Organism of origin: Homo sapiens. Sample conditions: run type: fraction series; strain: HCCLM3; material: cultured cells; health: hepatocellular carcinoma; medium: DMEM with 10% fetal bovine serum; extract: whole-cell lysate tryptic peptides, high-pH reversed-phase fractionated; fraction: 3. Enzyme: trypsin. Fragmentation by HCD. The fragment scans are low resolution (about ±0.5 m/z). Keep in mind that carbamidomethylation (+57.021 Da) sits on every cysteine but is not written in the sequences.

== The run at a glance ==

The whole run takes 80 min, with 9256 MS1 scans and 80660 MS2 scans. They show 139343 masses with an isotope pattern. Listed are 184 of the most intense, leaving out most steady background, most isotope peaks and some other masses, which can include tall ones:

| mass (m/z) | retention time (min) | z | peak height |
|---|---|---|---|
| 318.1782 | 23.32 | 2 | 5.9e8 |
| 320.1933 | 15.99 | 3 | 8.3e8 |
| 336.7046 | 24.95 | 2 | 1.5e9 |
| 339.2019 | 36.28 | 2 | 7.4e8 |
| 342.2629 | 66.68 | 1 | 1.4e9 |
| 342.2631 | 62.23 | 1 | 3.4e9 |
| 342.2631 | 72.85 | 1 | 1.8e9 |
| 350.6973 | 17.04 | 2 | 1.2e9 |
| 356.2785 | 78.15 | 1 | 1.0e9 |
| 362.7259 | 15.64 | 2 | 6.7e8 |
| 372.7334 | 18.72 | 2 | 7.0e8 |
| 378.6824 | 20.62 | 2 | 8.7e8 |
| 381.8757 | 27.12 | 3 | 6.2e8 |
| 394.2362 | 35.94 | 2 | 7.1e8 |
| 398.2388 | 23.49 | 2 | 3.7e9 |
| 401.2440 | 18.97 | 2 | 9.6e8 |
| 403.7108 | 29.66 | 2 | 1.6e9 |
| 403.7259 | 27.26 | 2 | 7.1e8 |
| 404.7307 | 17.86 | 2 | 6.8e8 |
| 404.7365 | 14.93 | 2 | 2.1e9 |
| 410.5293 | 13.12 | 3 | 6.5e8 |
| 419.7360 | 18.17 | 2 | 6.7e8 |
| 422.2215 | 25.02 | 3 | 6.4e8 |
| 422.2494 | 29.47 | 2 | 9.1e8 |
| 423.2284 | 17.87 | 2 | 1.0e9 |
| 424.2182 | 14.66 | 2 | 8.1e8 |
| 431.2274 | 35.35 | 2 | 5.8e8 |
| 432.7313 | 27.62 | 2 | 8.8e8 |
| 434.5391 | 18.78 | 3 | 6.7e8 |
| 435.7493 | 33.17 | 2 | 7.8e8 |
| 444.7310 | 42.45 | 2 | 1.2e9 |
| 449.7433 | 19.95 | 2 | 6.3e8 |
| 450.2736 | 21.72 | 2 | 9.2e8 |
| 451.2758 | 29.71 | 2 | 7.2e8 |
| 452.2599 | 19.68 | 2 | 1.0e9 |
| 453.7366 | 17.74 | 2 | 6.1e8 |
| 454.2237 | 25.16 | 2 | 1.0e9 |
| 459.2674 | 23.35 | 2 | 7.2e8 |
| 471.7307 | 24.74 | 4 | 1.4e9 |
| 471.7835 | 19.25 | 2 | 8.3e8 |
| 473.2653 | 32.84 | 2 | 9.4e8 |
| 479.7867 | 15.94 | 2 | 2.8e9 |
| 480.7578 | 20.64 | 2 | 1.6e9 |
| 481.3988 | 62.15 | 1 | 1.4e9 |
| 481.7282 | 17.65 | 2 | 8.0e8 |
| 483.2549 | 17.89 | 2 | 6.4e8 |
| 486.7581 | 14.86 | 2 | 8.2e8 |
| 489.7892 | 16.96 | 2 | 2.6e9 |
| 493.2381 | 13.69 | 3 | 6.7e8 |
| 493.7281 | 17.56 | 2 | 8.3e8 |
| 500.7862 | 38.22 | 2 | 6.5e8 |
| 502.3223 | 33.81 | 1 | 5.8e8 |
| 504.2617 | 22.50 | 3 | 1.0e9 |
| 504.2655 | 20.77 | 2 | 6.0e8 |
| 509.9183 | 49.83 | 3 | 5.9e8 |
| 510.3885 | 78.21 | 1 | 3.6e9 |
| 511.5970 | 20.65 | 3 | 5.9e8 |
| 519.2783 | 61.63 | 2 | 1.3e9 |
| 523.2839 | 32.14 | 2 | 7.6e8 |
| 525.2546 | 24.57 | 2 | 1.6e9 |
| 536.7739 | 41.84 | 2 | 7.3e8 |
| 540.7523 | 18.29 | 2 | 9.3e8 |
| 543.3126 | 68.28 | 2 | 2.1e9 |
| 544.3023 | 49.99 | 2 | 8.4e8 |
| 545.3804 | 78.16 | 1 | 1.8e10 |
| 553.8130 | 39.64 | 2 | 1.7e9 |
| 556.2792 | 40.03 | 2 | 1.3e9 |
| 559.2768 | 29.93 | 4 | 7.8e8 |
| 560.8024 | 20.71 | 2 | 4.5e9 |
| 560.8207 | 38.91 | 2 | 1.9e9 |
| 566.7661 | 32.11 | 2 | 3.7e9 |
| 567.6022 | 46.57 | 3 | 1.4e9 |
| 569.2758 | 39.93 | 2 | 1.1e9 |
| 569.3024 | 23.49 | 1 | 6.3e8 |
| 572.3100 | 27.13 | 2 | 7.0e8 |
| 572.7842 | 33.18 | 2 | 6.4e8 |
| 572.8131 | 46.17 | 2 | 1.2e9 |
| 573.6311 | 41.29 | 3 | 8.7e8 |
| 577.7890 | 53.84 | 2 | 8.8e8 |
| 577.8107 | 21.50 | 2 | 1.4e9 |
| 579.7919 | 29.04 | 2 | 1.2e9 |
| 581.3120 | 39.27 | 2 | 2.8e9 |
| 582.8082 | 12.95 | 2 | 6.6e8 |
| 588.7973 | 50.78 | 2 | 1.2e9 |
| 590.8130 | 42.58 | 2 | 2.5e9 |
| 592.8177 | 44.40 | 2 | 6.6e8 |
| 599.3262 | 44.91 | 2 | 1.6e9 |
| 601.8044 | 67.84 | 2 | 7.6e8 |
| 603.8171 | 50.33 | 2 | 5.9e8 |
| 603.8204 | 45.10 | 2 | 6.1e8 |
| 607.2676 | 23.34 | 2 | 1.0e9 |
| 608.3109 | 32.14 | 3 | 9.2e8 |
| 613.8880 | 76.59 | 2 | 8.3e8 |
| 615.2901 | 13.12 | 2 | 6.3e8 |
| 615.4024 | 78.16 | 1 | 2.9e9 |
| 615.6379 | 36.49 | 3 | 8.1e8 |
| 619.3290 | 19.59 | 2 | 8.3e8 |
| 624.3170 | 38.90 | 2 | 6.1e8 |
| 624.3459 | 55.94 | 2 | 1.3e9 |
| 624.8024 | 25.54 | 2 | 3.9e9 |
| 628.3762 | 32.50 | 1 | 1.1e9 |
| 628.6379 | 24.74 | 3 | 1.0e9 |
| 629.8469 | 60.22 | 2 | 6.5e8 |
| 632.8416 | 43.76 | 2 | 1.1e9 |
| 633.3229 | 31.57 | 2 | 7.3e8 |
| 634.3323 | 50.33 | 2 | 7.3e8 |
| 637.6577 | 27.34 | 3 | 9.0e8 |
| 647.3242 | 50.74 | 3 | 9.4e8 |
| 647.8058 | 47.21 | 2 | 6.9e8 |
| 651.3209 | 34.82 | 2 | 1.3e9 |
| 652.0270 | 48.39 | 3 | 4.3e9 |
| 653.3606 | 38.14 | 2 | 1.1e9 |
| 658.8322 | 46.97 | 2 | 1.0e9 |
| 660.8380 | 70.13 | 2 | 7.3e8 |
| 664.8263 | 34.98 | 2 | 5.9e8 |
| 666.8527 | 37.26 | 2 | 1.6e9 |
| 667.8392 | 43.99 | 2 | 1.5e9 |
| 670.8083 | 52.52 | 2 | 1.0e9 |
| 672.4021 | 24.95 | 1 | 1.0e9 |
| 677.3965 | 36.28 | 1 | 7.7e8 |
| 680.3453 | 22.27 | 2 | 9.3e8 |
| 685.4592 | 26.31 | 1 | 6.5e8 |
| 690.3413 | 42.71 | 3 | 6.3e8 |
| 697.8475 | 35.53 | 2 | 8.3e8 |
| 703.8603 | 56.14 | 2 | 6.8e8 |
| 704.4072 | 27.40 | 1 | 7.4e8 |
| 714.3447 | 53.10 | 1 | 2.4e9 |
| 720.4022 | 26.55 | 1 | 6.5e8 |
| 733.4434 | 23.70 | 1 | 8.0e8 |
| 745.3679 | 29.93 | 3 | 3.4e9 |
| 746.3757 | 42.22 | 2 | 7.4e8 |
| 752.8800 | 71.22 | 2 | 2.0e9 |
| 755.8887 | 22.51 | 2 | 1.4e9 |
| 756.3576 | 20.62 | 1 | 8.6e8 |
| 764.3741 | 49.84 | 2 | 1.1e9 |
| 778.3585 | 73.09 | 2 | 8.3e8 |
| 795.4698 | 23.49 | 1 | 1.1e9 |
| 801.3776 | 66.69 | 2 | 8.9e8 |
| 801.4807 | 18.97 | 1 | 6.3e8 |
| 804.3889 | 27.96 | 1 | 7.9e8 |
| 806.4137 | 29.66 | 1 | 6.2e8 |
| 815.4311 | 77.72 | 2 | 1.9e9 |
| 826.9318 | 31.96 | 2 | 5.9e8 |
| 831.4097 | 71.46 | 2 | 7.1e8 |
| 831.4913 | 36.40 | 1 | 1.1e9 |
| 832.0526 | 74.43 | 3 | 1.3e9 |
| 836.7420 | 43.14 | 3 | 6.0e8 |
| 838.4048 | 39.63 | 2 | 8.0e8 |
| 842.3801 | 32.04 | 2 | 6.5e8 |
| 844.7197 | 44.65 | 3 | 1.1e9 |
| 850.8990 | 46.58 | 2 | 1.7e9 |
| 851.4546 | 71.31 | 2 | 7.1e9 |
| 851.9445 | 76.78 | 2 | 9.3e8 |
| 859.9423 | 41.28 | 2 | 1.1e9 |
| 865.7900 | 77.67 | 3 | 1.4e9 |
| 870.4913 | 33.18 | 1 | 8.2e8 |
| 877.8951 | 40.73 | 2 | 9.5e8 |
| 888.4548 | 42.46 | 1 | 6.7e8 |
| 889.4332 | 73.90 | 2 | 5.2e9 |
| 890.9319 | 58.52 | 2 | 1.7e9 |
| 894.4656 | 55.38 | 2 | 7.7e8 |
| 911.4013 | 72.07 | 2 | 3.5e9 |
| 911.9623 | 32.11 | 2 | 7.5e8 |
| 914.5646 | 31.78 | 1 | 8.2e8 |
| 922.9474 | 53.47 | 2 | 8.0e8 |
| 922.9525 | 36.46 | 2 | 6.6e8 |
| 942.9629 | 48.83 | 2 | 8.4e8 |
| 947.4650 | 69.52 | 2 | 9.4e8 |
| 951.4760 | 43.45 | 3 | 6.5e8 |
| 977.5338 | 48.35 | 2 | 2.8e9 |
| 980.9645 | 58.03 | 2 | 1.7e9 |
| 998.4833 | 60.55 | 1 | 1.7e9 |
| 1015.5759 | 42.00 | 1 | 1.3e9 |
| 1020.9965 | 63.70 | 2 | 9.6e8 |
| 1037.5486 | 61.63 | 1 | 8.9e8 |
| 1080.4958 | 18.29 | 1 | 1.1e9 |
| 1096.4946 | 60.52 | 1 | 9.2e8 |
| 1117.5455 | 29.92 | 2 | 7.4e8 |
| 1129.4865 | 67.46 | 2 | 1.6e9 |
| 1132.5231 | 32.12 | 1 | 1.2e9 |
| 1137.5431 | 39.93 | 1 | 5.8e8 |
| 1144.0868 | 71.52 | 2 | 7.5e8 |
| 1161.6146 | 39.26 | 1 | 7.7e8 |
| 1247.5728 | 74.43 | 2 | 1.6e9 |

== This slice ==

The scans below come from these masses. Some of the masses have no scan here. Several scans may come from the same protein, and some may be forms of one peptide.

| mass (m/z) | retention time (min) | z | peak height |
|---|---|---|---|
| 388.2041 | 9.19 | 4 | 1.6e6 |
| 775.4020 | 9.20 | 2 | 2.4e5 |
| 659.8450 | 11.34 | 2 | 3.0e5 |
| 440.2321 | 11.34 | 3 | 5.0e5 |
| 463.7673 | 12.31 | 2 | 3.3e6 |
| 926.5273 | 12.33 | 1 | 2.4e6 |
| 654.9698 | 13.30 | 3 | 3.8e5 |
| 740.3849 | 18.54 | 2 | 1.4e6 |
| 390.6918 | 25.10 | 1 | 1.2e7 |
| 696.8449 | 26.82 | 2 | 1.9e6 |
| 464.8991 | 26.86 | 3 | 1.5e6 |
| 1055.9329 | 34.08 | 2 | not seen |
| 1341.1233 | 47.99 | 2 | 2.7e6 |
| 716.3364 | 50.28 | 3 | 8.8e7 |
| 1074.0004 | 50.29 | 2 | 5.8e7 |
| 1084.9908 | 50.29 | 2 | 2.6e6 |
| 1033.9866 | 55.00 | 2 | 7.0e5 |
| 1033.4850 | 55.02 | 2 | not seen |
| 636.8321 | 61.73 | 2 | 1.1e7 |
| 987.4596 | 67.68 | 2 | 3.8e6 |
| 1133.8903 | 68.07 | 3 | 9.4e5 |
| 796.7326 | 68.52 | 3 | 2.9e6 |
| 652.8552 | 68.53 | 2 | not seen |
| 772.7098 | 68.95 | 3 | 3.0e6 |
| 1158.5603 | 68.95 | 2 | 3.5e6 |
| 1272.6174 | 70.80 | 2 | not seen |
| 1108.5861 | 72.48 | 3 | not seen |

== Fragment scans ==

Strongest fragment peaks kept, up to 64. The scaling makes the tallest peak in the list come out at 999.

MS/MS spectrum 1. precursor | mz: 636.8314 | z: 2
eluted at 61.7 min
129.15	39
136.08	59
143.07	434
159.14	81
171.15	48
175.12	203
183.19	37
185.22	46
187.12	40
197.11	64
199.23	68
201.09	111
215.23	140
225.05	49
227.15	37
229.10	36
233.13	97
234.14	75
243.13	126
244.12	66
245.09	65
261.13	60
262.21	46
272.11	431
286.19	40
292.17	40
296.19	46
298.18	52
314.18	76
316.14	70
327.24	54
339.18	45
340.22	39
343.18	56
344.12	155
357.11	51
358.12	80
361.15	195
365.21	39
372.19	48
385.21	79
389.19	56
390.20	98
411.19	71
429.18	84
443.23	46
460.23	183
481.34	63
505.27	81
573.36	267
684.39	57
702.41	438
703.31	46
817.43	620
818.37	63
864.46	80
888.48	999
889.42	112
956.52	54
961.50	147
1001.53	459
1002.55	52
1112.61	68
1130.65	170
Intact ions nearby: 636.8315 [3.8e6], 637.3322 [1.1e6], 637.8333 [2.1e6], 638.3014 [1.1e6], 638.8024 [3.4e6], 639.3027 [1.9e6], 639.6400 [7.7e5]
ID: AATTLDEPIWR
Match confidence: doubtful
Alternatives: CEVTVLDALPR [doubtful]
The evidence is split between these peptides.
Interpreted peaks under the best match:
175.12: y1+
361.15: y2+
1130.65: y9+
143.07: b2+
244.12: b3+
573.36: b6+
702.41: b7+
343.18: y2-H2O+
344.12: y2-NH3+
1112.61: y9-H2O+
227.15: b3-NH3+
327.24: b4-H2O+
684.39: b7-H2O+
159.14: immonium W
703.31: b7+ M+1

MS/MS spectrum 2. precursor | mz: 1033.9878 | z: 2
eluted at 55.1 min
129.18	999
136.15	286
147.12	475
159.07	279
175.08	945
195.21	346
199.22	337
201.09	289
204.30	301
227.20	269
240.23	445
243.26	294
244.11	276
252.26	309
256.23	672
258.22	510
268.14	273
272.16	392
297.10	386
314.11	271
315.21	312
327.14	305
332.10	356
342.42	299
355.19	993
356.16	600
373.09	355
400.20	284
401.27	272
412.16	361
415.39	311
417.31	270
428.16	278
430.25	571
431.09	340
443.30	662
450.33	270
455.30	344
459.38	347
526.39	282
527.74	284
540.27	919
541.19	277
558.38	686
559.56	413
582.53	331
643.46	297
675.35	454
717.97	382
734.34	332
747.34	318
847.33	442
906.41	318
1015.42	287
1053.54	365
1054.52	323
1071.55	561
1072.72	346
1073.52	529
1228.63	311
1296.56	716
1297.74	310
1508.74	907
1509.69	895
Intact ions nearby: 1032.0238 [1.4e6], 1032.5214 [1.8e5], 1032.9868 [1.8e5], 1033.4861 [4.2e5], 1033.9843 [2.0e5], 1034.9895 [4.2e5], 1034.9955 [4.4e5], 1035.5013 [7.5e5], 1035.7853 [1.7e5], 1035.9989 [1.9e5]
ID: KGEKDPDNEFATMWIER with an M+1 precursor
Match confidence: confident
From: Dedicator of cytokinesis protein 5 (DOCK5, Q9H7D0)
Interpreted peaks:
175.08: y1+
417.31: y3+
734.34: y5+
906.41: y7+
1053.54: y8+
527.74: y8++
1296.56: y10+
1508.74: y12+
315.21: b3+
443.30: b4+
558.38: b5+
400.20: y3-NH3+
297.10: b3-H2O+
540.27: b5-H2O+
159.07: immonium W
1297.74: y10+ M+1
1509.69: y12+ M+1

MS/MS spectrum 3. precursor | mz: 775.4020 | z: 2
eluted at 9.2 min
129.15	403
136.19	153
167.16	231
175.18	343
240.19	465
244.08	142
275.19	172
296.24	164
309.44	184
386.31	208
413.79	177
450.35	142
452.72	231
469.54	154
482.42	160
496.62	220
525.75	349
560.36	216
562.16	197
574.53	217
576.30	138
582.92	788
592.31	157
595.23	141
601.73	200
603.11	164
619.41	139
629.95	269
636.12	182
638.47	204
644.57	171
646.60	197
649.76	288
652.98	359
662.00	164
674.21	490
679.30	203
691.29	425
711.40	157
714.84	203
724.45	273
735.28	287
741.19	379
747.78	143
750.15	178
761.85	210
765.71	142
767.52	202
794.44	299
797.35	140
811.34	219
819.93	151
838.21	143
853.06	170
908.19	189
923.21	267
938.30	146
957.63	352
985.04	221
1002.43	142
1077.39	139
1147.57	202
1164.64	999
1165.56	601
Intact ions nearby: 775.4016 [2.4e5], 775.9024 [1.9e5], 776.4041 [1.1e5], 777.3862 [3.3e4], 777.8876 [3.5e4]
ID: KEKPQQHNFTHR
Match confidence: confident
From: Transducin beta-like protein 2 (TBL2, Q9Y4P3)
Interpreted peaks:
175.18: y1+
560.36: y4+
674.21: y5+
811.34: y6+
1164.64: y9+
582.92: y9++
386.31: b3+
794.44: y6-NH3+
1147.57: y9-NH3+
240.19: b2-H2O+
1165.56: y9+ M+1

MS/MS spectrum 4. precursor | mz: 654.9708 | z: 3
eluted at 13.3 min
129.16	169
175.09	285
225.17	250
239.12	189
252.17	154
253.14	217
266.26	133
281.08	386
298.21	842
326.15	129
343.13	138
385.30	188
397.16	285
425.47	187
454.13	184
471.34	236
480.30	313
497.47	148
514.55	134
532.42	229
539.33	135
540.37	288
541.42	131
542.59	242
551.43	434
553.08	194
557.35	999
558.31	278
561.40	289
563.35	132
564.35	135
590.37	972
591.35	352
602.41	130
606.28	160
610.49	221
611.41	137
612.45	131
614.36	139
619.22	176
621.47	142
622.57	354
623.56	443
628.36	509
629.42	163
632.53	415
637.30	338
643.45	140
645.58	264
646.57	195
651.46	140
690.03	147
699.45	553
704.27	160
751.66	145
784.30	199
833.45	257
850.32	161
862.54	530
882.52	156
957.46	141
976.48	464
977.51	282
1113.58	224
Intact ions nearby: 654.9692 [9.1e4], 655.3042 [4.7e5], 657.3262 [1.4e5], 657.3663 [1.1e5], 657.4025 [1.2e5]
ID: CHVSTHQHNYAAPPSTR
Match confidence: confident
From: Myc proto-oncogene protein (MYC, P01106)
Interpreted peaks:
175.09: y1+
557.35: y5+
628.36: y6+
699.45: y7+
862.54: y8+
976.48: y9+
1113.58: y10+
621.47: y11++
690.03: y12++
298.21: b2+
397.16: b3+
850.32: b7+
551.43: b9++
632.53: b10++
539.33: y5-H2O+
704.27: b6-H2O+ or b12++
833.45: y15++ or b7-NH3+
558.31: y5+ M+1
629.42: y6+ M+1
977.51: y9+ M+1

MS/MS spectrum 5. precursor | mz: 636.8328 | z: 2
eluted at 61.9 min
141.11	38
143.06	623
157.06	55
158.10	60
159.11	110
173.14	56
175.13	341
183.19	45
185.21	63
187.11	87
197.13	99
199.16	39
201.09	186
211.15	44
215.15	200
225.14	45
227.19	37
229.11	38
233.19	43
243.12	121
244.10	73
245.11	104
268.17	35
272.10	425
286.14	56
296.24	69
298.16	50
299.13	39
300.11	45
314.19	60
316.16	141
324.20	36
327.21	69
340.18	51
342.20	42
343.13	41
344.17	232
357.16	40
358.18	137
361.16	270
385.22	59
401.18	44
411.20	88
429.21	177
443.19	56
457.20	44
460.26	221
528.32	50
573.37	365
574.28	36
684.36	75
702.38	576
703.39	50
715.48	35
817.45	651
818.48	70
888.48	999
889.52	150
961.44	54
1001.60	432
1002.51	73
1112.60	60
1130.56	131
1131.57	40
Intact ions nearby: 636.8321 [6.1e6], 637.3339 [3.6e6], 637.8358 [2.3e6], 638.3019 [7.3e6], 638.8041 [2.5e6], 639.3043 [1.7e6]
ID: CEVTVLDALPR
Match confidence: tentative
Alternatives: AATTLDEPIWR [doubtful]
The evidence is split between these peptides.
From: FRAS1-related extracellular matrix protein 3 (FREM3, P0C091), if the peptide is right
Interpreted peaks under the best match:
175.13: y1+
385.22: y3+
1112.60: y10+
702.38: b6+
817.45: b7+
888.48: b8+
1001.60: b9+
157.06: y1-H2O+
158.10: y1-NH3+
361.16: a3+
272.10: b2-H2O+ or y2+
703.39: b6+ M+1
818.48: b7+ M+1
889.52: b8+ M+1
1002.51: b9+ M+1

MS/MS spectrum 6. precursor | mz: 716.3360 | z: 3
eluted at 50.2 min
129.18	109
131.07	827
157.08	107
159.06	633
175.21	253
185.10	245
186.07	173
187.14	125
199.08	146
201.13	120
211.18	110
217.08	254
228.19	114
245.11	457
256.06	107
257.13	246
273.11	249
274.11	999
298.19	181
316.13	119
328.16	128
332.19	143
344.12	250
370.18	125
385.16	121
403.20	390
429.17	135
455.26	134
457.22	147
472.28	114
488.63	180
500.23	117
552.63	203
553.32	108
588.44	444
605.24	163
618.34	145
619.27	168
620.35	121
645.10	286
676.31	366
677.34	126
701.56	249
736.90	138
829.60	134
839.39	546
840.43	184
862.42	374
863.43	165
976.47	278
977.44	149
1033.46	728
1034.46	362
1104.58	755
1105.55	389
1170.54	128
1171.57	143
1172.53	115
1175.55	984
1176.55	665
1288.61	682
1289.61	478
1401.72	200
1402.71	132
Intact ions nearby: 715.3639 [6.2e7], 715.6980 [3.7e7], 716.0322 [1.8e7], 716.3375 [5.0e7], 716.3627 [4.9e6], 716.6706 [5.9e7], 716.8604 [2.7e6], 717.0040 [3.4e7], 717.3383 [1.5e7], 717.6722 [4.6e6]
ID: SADESGQALLAAGHYASDEVR
Match confidence: confident
From: Spectrin alpha chain, non-erythrocytic 1 (SPTAN1, Q13813)
Interpreted peaks:
175.21: y1+
403.20: y3+
605.24: y5+
676.31: y6+
839.39: y7+
976.47: y8+
1033.46: y9+
1104.58: y10+
1175.55: y11+
588.44: y11++
1288.61: y12+
645.10: y12++
1401.72: y13+
701.56: y13++
829.60: y16++
159.06: b2+
1171.57: b13+
157.08: y1-H2O+
257.13: y2-NH3+
500.23: y4-H2O+
256.06: b3-H2O+
131.07: a2+
274.11: b3+ or y2+
385.16: b4-H2O+ or y3-H2O+
677.34: y6+ M+1
840.43: y7+ M+1
977.44: y8+ M+1
1034.46: y9+ M+1
1105.55: y10+ M+1
1172.53: b13+ M+1
1176.55: y11+ M+1
1289.61: y12+ M+1
1402.71: y13+ M+1

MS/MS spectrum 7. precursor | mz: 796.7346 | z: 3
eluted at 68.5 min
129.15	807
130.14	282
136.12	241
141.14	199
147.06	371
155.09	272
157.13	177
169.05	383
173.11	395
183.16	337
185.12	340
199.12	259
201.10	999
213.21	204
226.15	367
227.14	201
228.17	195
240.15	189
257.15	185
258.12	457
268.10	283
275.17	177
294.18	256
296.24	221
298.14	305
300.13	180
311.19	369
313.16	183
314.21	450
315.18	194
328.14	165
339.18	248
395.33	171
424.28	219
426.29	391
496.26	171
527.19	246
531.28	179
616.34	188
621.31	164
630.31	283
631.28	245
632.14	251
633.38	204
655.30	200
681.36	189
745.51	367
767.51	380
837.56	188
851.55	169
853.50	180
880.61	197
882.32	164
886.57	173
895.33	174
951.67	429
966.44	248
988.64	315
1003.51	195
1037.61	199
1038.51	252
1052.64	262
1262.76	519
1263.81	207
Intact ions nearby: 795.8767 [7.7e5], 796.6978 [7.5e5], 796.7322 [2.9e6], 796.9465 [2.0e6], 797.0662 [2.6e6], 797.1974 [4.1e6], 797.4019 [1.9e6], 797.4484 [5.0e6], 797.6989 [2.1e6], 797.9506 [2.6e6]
ID: EAIVTSEELGQDLEHVEVLQK with a sodium ion in place of a proton (+21.982 Da); the site is not settled
Match confidence: tentative
From: Spectrin alpha chain, non-erythrocytic 1 (SPTAN1, Q13813), if the peptide is right
Interpreted peaks:
147.06: y1+
275.17: y2+
988.64: y17++
1038.51: y18++
201.10: b2+
314.21: b3+
837.56: b15++
951.67: b17++
129.15: y1-H2O+
257.15: y2-H2O+
183.16: b2-H2O+
296.24: b3-H2O+
395.33: b4-H2O+
496.26: b5-H2O+
173.11: a2+
616.34: y5+ or y10++

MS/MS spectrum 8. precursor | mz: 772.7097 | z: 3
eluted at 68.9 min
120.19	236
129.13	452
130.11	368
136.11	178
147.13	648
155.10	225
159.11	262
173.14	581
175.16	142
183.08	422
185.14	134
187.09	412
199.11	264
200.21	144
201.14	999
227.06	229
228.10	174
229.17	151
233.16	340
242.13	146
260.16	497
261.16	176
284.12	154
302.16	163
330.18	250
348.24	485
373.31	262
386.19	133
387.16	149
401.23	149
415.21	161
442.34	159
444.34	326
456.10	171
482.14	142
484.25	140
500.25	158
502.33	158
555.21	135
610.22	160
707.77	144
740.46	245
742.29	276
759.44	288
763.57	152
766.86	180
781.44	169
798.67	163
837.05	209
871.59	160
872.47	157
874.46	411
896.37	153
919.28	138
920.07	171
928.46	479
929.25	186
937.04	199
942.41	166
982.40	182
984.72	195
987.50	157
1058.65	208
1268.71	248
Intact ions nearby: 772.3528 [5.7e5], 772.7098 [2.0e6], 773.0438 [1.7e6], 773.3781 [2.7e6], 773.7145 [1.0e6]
ID: EAFLNTEDKGDSLDSVEALIK with a sodium ion in place of a proton (+21.982 Da); the site is not settled
Match confidence: fairly confident
From: Spectrin alpha chain, non-erythrocytic 1 (SPTAN1, Q13813)
Interpreted peaks:
147.13: y1+
260.16: y2+
373.31: y3+
187.09: y3++
444.34: y4+
759.44: y7+
874.46: y8+
987.50: y9+
1268.71: y12+
871.59: y16++
928.46: y17++
1058.65: y19++
201.14: b2+
348.24: b3+
937.04: b17++
129.13: y1-H2O+
183.08: b2-H2O+
330.18: b3-H2O+
173.14: a2+
766.86: precursor-H2O+++
120.19: immonium F

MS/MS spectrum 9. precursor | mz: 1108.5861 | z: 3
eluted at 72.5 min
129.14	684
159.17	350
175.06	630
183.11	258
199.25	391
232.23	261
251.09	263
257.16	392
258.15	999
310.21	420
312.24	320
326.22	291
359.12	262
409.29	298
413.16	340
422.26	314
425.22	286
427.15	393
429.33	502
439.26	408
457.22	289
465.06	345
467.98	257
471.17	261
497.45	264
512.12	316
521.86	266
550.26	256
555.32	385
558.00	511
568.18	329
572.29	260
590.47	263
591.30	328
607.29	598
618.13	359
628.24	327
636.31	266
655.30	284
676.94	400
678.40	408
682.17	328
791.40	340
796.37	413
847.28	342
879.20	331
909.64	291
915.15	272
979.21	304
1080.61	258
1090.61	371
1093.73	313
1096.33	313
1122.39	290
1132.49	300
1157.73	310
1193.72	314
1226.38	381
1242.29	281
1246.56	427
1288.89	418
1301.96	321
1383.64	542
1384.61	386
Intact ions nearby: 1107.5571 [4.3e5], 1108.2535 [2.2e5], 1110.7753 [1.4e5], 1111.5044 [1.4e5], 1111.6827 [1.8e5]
ID: no reliable match

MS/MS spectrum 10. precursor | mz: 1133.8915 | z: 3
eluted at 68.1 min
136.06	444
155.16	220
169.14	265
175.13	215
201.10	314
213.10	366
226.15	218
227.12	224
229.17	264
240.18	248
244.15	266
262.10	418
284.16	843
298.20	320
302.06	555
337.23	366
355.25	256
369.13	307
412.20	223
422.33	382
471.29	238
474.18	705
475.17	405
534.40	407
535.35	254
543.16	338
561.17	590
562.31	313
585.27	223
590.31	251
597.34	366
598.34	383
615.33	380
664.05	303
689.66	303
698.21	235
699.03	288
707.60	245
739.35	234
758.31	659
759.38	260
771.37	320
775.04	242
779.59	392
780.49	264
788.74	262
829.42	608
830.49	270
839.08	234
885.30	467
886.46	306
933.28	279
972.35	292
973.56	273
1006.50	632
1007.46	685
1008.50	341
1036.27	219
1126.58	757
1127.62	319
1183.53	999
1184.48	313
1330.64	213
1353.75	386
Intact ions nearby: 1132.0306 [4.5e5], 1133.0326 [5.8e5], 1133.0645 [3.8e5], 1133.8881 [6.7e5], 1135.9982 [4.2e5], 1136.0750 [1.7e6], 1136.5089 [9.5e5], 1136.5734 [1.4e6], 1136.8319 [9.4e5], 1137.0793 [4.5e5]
ID: QHLHVPEQDIESYVLAADGLGPAEAPAAEASGR with an M+1 precursor
Match confidence: fairly confident
From: Ras-responsive element-binding protein 1 (RREB1, Q92766)
Interpreted peaks:
175.13: y1+
590.31: y6+
758.31: y8+
829.42: y9+
1126.58: y12+
1183.53: y13+
1353.75: y15+
1007.46: y30+++
615.33: b5+
664.05: b11++
707.60: b12++
788.74: b13++
739.35: b20+++
597.34: b5-H2O+
598.34: b5-NH3+
136.06: immonium Y
759.38: y8+ M+1
830.49: y9+ M+1
1127.62: y12+ M+1
1184.48: y13+ M+1

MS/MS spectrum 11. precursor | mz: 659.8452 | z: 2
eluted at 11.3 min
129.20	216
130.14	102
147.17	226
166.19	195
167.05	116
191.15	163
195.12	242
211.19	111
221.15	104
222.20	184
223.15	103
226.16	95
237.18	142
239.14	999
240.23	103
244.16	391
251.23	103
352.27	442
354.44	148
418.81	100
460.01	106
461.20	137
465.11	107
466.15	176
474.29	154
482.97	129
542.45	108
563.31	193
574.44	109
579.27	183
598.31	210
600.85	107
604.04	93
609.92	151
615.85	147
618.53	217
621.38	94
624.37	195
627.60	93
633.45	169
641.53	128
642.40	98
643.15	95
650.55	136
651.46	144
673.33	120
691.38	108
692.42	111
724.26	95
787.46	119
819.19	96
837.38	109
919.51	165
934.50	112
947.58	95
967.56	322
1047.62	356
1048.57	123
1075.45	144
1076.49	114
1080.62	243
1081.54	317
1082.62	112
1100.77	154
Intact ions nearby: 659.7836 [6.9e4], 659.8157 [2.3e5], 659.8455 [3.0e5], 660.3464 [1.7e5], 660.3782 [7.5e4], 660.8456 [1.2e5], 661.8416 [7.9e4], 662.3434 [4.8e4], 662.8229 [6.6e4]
ID: THLLQQHNAEK
Match confidence: confident
From: Centrosomal protein of 112 kDa (CEP112, Q8N8E3)
Interpreted peaks:
147.17: y1+
461.20: y4+
598.31: y5+
967.56: y8+
1080.62: y9+
239.14: b2+
352.27: b3+
129.20: y1-H2O+
837.38: y7-NH3+
221.15: b2-H2O+
211.19: a2+

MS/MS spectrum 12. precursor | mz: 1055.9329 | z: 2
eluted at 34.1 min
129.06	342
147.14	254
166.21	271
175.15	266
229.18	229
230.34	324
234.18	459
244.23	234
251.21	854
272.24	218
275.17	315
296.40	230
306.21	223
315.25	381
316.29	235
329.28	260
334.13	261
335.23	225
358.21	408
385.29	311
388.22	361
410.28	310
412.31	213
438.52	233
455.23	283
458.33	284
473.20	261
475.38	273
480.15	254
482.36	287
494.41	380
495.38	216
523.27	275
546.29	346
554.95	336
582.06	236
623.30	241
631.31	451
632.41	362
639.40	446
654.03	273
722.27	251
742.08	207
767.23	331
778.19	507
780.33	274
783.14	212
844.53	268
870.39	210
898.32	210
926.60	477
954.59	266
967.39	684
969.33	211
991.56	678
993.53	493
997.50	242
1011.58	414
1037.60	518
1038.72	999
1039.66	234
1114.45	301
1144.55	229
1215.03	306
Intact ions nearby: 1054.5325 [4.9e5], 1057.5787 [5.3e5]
ID: LHGEGCEDVFPCAGSCTSK
Match confidence: confident
From: Inositol polyphosphate-4-phosphatase type I A (INPP4A, Q96PE3)
Interpreted peaks:
147.14: y1+
234.18: y2+
582.06: y5+
639.40: y6+
870.39: y8+
967.39: y9+
1114.45: y10+
251.21: b2+
494.41: b5+
783.14: b7+
898.32: b8+
997.50: b9+
1144.55: b10+
129.06: y1-H2O+

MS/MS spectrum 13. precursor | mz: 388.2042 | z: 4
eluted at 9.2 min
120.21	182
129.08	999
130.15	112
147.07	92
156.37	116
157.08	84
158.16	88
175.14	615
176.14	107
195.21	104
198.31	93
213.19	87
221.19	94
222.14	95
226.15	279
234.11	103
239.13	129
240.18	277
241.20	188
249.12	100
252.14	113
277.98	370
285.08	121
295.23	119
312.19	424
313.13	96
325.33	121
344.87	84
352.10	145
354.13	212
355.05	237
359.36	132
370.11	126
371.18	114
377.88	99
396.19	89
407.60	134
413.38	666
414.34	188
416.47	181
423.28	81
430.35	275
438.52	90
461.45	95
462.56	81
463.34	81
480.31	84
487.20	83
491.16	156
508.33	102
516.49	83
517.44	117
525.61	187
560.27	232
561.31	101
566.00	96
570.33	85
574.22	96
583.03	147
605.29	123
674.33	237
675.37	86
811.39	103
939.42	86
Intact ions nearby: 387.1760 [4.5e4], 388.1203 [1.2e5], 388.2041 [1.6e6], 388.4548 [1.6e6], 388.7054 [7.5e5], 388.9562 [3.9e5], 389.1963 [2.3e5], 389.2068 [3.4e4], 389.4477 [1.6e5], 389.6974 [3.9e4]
The same neutral mass as scan 3, at another charge and at about the same time. Recurring here: scan 3's y1+, y4+, y5+, y6+ and y9++.
ID: KEKPQQHNFTHR
Match confidence: confident
From: Transducin beta-like protein 2 (TBL2, Q9Y4P3)
Interpreted peaks:
175.14: y1+
312.19: y2+
413.38: y3+
560.27: y4+
674.33: y5+
811.39: y6+
939.42: y7+
583.03: y9++
396.19: y3-NH3+
240.18: b2-H2O+
157.08: y1-H2O+ or y2++
120.21: immonium F
414.34: y3+ M+1
561.31: y4+ M+1
675.37: y5+ M+1

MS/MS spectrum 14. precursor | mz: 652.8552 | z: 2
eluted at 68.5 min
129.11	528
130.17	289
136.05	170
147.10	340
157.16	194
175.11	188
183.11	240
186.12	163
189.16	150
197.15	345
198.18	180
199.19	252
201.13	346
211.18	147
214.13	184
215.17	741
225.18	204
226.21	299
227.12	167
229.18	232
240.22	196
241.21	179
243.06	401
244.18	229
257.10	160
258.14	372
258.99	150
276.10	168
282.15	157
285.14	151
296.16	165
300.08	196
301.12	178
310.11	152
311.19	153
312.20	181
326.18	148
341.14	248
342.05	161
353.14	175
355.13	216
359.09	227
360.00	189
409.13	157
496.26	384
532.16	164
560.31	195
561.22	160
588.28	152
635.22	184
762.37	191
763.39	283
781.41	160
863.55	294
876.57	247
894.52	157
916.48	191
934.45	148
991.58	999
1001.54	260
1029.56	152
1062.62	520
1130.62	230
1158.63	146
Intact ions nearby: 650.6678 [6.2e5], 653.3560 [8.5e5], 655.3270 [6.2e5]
ID: ELAPLQELIEK + a sodium ion in place of a proton (+21.982 Da) (site open)
Match confidence: fairly confident
From: MOB kinase activator 1A (MOB1A, Q9H8S9) (or a close relative)
Interpreted peaks:
147.10: y1+
276.10: y2+
781.41: y6+
894.52: y7+
991.58: y8+
496.26: y8++
1062.62: y9+
243.06: b2+
916.48: b8+
1029.56: b9+
1158.63: b10+
129.11: y1-H2O+
258.14: y2-H2O+
763.39: y6-H2O+
225.18: b2-H2O+
296.16: b3-H2O+
215.17: a2+

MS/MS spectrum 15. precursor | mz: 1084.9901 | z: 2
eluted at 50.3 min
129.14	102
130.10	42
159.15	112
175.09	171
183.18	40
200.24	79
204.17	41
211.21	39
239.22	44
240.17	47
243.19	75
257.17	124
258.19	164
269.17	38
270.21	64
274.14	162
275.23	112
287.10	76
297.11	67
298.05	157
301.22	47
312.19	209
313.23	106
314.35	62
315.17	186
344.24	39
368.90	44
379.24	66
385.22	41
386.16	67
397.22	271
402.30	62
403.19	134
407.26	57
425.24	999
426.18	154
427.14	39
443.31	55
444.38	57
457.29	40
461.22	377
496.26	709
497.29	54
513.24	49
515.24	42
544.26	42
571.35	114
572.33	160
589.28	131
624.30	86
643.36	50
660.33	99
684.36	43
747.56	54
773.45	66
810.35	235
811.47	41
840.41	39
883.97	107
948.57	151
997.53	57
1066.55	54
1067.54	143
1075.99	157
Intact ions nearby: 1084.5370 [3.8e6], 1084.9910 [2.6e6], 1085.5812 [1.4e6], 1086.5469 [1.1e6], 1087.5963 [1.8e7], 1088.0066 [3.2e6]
ID: unknown

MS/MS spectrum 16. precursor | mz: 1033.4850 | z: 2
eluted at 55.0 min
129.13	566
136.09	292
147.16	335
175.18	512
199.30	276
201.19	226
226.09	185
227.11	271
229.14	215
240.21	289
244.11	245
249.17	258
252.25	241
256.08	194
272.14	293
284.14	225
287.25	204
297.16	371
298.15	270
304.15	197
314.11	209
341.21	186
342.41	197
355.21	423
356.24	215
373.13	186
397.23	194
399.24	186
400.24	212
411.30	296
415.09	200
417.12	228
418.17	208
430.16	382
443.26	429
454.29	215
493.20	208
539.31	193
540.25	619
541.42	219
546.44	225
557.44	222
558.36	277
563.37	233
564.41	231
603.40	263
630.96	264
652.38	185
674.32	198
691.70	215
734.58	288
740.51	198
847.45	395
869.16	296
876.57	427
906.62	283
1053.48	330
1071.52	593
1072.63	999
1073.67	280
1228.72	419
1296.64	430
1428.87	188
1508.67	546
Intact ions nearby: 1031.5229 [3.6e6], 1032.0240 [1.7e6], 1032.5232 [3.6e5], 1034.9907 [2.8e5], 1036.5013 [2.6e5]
ID: KGEKDPDNEFATMWIER
Match confidence: confident
From: Dedicator of cytokinesis protein 5 (DOCK5, Q9H7D0)
Interpreted peaks:
175.18: y1+
304.15: y2+
417.12: y3+
603.40: y4+
734.58: y5+
906.62: y7+
1053.48: y8+
1296.64: y10+
1508.67: y12+
876.57: y14++
443.26: b4+
558.36: b5+
399.24: y3-H2O+
400.24: y3-NH3+
297.16: b3-H2O+
540.25: b5-H2O+
287.25: a3+

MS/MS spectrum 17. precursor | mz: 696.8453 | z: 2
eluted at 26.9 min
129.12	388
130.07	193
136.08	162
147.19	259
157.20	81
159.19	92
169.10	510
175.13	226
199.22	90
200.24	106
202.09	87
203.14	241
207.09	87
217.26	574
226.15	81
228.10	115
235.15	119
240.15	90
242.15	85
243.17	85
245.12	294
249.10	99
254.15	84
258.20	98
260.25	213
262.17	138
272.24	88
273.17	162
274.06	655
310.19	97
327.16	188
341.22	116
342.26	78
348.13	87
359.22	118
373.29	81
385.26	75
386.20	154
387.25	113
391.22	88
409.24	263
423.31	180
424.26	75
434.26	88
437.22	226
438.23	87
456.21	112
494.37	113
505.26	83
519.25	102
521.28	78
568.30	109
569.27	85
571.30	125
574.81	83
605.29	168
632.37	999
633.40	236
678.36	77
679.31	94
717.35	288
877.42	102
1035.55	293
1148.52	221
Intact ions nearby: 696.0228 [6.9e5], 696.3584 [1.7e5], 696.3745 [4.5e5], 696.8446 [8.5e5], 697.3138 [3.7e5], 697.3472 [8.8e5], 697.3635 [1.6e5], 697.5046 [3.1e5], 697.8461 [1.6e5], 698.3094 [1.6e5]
ID: LMLGTCPTKEDK
Match confidence: confident
From: Inositol 1,4,5-trisphosphate-gated calcium channel ITPR3 (ITPR3, Q14573)
Interpreted peaks:
147.19: y1+
262.17: y2+
391.22: y3+
519.25: y4+
717.35: y6+
359.22: y6++
877.42: y7+
1035.55: y9+
1148.52: y10+
574.81: y10++
245.12: b2+
129.12: y1-H2O+
217.26: a2+

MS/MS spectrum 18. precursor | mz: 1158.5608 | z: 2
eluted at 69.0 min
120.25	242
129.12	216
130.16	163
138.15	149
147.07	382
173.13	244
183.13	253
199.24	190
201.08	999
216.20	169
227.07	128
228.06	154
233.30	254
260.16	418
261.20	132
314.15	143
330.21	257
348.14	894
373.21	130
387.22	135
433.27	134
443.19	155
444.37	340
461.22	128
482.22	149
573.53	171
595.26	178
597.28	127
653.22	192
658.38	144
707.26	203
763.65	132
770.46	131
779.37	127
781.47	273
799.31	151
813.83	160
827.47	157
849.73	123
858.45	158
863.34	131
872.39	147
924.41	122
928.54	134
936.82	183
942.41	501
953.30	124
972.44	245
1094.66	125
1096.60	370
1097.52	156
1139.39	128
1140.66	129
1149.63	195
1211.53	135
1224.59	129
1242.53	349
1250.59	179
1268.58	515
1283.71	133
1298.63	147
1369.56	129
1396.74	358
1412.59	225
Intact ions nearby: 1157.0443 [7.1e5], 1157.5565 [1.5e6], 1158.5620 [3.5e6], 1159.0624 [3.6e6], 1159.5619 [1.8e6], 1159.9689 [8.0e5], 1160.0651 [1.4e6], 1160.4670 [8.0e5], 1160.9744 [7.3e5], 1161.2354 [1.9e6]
Same neutral mass as scan 8, at another charge and at about the same time. A modification may sit on another residue here, which would move the fragments between the two sites. Shared peaks include that scan's b2+, b3+, y1+, y2+, y3+, y4+ and y12+.
ID: EAFLNTEDKGDSLDSVEALIK + a sodium ion in place of a proton (+21.982 Da) (site open)
Match confidence: fairly confident
From: Spectrin alpha chain, non-erythrocytic 1 (SPTAN1, Q13813)
Interpreted peaks:
147.07: y1+
260.16: y2+
373.21: y3+
444.37: y4+
1096.60: y10+
1211.53: y11+
1268.58: y12+
1396.74: y13+
201.08: b2+
348.14: b3+
461.22: b4+
779.37: b14++
872.39: b16++
972.44: b18++
129.12: y1-H2O+
1250.59: y12-H2O+
183.13: b2-H2O+
330.21: b3-H2O+
443.19: b4-H2O+
658.38: b6-H2O+
173.13: a2+
433.27: a4+
1149.63: precursor-H2O++
1097.52: y10+ M+1

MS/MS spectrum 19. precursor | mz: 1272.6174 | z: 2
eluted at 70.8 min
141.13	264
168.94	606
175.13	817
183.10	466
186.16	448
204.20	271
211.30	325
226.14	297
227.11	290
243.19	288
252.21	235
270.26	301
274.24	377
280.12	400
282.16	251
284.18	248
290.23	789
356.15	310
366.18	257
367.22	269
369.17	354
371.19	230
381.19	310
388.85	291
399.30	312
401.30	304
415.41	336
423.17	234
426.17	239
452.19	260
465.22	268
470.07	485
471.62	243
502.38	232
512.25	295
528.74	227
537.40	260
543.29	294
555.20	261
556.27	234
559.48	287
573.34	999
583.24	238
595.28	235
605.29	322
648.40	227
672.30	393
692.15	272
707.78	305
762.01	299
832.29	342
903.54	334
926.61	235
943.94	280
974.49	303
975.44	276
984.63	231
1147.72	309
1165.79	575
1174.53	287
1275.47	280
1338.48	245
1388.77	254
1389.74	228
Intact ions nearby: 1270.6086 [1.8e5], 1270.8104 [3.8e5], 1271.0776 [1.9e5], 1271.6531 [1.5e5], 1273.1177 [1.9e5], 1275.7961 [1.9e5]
ID: APLSTLN[+0.9840]GEISALTAEAACVPADDR with an M+1 precursor
Match confidence: fairly confident
From: DNA-binding protein inhibitor ID-1 (ID1, P41134)
Interpreted peaks:
175.13: y1+
290.23: y2+
573.34: y5+
672.30: y6+
832.29: y7+
903.54: y8+
974.49: y9+
1174.53: y11+
1275.47: y12+
1388.77: y13+
168.94: b2+
282.16: b3+
369.17: b4+
470.07: b5+
583.24: b6+
452.19: b5-H2O+
141.13: a2+
555.20: y5-H2O+ or a6+
1389.74: y13+ M+1

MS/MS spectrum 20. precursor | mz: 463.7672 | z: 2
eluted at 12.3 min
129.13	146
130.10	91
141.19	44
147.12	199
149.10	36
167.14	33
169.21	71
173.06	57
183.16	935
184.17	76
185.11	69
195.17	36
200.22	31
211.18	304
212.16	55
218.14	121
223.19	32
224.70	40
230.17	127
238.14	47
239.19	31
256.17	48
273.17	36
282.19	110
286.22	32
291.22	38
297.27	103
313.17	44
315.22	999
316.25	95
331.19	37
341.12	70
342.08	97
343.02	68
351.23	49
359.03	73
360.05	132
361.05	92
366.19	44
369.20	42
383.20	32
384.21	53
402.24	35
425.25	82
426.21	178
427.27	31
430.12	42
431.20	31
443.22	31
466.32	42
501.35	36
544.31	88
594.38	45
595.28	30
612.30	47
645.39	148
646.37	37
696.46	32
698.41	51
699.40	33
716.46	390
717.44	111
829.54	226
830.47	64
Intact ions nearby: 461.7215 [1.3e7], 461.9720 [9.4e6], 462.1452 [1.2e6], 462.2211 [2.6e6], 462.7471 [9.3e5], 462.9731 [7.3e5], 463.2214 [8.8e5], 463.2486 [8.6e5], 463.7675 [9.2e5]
ID: PLATTQPAK
Match confidence: fairly confident
Alternatives: SGVASLPPAK [doubtful]
The evidence is split between these peptides.
Interpreted peaks under the best match:
147.12: y1+
218.14: y2+
315.22: y3+
443.22: y4+
544.31: y5+
645.39: y6+
716.46: y7+
829.54: y8+
211.18: b2+
282.19: b3+
383.20: b4+
612.30: b6+
129.13: y1-H2O+
200.22: y2-H2O+
297.27: y3-H2O+
425.25: y4-H2O+
426.21: y4-NH3+
698.41: y7-H2O+
466.32: b5-H2O+
594.38: b6-H2O+
183.16: a2+
427.27: y4-NH3+ M+1
646.37: y6+ M+1
717.44: y7+ M+1
830.47: y8+ M+1

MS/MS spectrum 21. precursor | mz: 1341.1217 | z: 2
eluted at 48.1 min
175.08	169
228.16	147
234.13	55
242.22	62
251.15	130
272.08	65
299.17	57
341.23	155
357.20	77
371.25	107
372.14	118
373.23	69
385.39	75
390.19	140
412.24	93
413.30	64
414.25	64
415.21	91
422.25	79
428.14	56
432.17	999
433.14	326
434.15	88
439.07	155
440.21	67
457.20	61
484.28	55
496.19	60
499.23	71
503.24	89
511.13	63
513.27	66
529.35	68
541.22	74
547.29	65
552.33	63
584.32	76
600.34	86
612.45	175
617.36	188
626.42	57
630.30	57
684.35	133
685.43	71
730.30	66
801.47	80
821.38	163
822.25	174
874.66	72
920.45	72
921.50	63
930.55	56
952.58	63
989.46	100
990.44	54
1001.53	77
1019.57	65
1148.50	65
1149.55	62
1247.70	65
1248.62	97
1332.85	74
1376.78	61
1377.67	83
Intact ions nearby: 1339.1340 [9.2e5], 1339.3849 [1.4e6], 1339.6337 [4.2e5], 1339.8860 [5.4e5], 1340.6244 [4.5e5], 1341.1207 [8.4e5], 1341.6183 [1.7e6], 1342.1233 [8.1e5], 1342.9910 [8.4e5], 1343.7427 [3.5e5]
ID: QSATSATSSNALWEVEVVHHDPCR
Match confidence: fairly confident
From: Inositol 1,4,5-trisphosphate-gated calcium channel ITPR3 (ITPR3, Q14573)
Interpreted peaks:
175.08: y1+
432.17: y3+
547.29: y4+
684.35: y5+
920.45: y7+
1019.57: y8+
1148.50: y9+
1247.70: y10+
1376.78: y11+
415.21: y3-NH3+
1001.53: y8-H2O+
371.25: b4-NH3+
457.20: b5-H2O+
630.30: b7-NH3+
989.46: b11-NH3+
821.38: y6+ or b9+
433.14: y3+ M+1
685.43: y5+ M+1
990.44: b11-NH3+ M+1

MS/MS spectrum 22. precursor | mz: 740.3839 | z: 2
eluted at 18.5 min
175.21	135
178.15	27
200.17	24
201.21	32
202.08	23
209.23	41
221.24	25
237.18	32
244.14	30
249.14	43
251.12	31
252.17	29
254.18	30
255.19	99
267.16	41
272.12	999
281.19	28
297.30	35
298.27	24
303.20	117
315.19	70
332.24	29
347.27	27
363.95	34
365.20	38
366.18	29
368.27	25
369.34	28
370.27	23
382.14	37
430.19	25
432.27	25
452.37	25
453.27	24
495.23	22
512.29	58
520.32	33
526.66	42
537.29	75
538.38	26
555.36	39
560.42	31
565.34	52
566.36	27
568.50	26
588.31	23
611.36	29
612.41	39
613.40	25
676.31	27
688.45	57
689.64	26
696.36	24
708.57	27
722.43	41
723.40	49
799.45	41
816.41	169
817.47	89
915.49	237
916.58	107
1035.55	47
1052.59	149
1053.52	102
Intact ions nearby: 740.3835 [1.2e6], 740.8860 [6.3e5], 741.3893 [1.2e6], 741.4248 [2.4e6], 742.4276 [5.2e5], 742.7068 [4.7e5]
ID: LSNLHVQQQEQR
Match confidence: confident
From: Rho guanine nucleotide exchange factor 40 (ARHGEF40, Q8TER5)
Interpreted peaks:
175.21: y1+
303.20: y2+
432.27: y3+
560.42: y4+
688.45: y5+
816.41: y6+
915.49: y7+
1052.59: y8+
201.21: b2+
315.19: b3+
565.34: b5+
799.45: y6-NH3+
1035.55: y8-NH3+
537.29: a5+
689.64: y5+ M+1
817.47: y6+ M+1
916.58: y7+ M+1
1053.52: y8+ M+1

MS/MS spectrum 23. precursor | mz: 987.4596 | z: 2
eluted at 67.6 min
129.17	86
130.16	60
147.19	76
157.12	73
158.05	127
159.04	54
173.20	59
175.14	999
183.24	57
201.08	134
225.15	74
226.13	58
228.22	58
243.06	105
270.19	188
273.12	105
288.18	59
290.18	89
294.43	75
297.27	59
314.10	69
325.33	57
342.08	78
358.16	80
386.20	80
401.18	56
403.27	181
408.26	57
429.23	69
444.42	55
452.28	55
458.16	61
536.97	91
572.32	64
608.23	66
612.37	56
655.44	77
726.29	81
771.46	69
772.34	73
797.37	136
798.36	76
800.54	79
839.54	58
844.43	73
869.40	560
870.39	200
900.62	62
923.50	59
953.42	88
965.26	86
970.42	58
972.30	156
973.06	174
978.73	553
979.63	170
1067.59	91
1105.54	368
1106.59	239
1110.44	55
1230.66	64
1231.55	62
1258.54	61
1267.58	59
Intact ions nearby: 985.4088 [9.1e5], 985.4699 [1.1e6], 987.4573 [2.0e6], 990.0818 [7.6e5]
ID: SSLSSAQADFNQLAELDR, carrying a sodium ion in place of a proton (+21.982 Da) at an undetermined site
Match confidence: tentative
From: Spectrin alpha chain, non-erythrocytic 1 (SPTAN1, Q13813), if the peptide is right
Interpreted peaks:
290.18: y2+
403.27: y3+
844.43: y7+
1105.54: y9+
800.54: y14++
288.18: b3+
869.40: b9+
1258.54: b12+
273.12: y2-NH3+
386.20: y3-NH3+
270.19: b3-H2O+
358.16: b4-NH3+
147.19: a2+
1230.66: a12+
158.05: y1-NH3+ or b2-NH3+
175.14: y1+ or b2+
978.73: precursor-H2O++
870.39: b9+ M+1
1106.59: y9+ M+1

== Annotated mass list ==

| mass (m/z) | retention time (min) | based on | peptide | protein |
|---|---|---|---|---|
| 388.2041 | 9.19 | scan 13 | KEKPQQHNFTHR | TBL2 |
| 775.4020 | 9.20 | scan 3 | KEKPQQHNFTHR | TBL2 |
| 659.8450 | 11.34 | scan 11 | THLLQQHNAEK | CEP112 |
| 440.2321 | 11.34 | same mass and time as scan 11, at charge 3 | THLLQQHNAEK | CEP112 |
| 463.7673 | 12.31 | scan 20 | PLATTQPAK | - |
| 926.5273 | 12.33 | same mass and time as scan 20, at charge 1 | PLATTQPAK | - |
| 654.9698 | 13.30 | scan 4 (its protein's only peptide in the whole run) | CHVSTHQHNYAAPPSTR | MYC (rests on one peptide) |
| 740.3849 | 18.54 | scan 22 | LSNLHVQQQEQR | ARHGEF40 |
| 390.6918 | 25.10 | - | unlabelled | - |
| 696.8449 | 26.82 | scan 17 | LMLGTCPTKEDK | ITPR3 |
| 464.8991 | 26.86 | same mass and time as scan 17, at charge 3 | LMLGTCPTKEDK | ITPR3 |
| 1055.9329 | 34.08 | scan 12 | LHGEGCEDVFPCAGSCTSK | INPP4A |
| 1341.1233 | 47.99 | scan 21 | QSATSATSSNALWEVEVVHHDPCR | ITPR3 |
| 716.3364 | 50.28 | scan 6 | SADESGQALLAAGHYASDEVR | SPTAN1 |
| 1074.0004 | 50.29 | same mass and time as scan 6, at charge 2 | SADESGQALLAAGHYASDEVR | SPTAN1 |
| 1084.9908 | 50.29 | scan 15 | unlabelled | - |
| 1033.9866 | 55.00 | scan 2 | KGEKDPDNEFATMWIER with an M+1 precursor | DOCK5 |
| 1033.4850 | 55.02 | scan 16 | KGEKDPDNEFATMWIER | DOCK5 |
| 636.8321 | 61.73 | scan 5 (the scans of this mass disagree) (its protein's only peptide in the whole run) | CEVTVLDALPR (only a guess) | FREM3, if the peptide is right (rests on one peptide) |
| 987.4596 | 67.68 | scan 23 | SSLSSAQADFNQLAELDR, carrying a sodium ion in place of a proton (+21.982 Da) at an undetermined site (only a guess) | SPTAN1, if the peptide is right |
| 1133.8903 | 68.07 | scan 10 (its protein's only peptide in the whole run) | QHLHVPEQDIESYVLAADGLGPAEAPAAEASGR with an M+1 precursor | RREB1 (rests on one peptide) |
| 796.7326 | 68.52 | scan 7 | EAIVTSEELGQDLEHVEVLQK plus a sodium ion in place of a proton (+21.982 Da), site not determined (only a guess) | SPTAN1, if the peptide is right |
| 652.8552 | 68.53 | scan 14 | ELAPLQELIEK + a sodium ion in place of a proton (+21.982 Da) (site open) | MOB1A (or a close relative) |
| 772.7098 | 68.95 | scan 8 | EAFLNTEDKGDSLDSVEALIK + a sodium ion in place of a proton (+21.982 Da) (site open) | SPTAN1 |
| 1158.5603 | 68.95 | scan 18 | EAFLNTEDKGDSLDSVEALIK with a sodium ion in place of a proton (+21.982 Da) (unlocalised) | SPTAN1 |
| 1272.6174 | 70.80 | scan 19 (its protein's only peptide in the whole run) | APLSTLN[+0.9840]GEISALTAEAACVPADDR with an M+1 precursor | ID1 (rests on one peptide) |
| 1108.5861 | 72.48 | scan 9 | unlabelled | - |

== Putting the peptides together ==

- Scans 6, 8 and 18: 2 peptides of Spectrin alpha chain, non-erythrocytic 1 (SPTAN1, Q13813). These scans cover residues 419-439 and 1465-1485 of its 2472 residues. Scans 7 and 23 may belong here too.
- Scans 17 and 21: 2 peptides of Inositol 1,4,5-trisphosphate-gated calcium channel ITPR3 (ITPR3, Q14573). These scans cover residues 271-294 and 415-426 of its 2671 residues.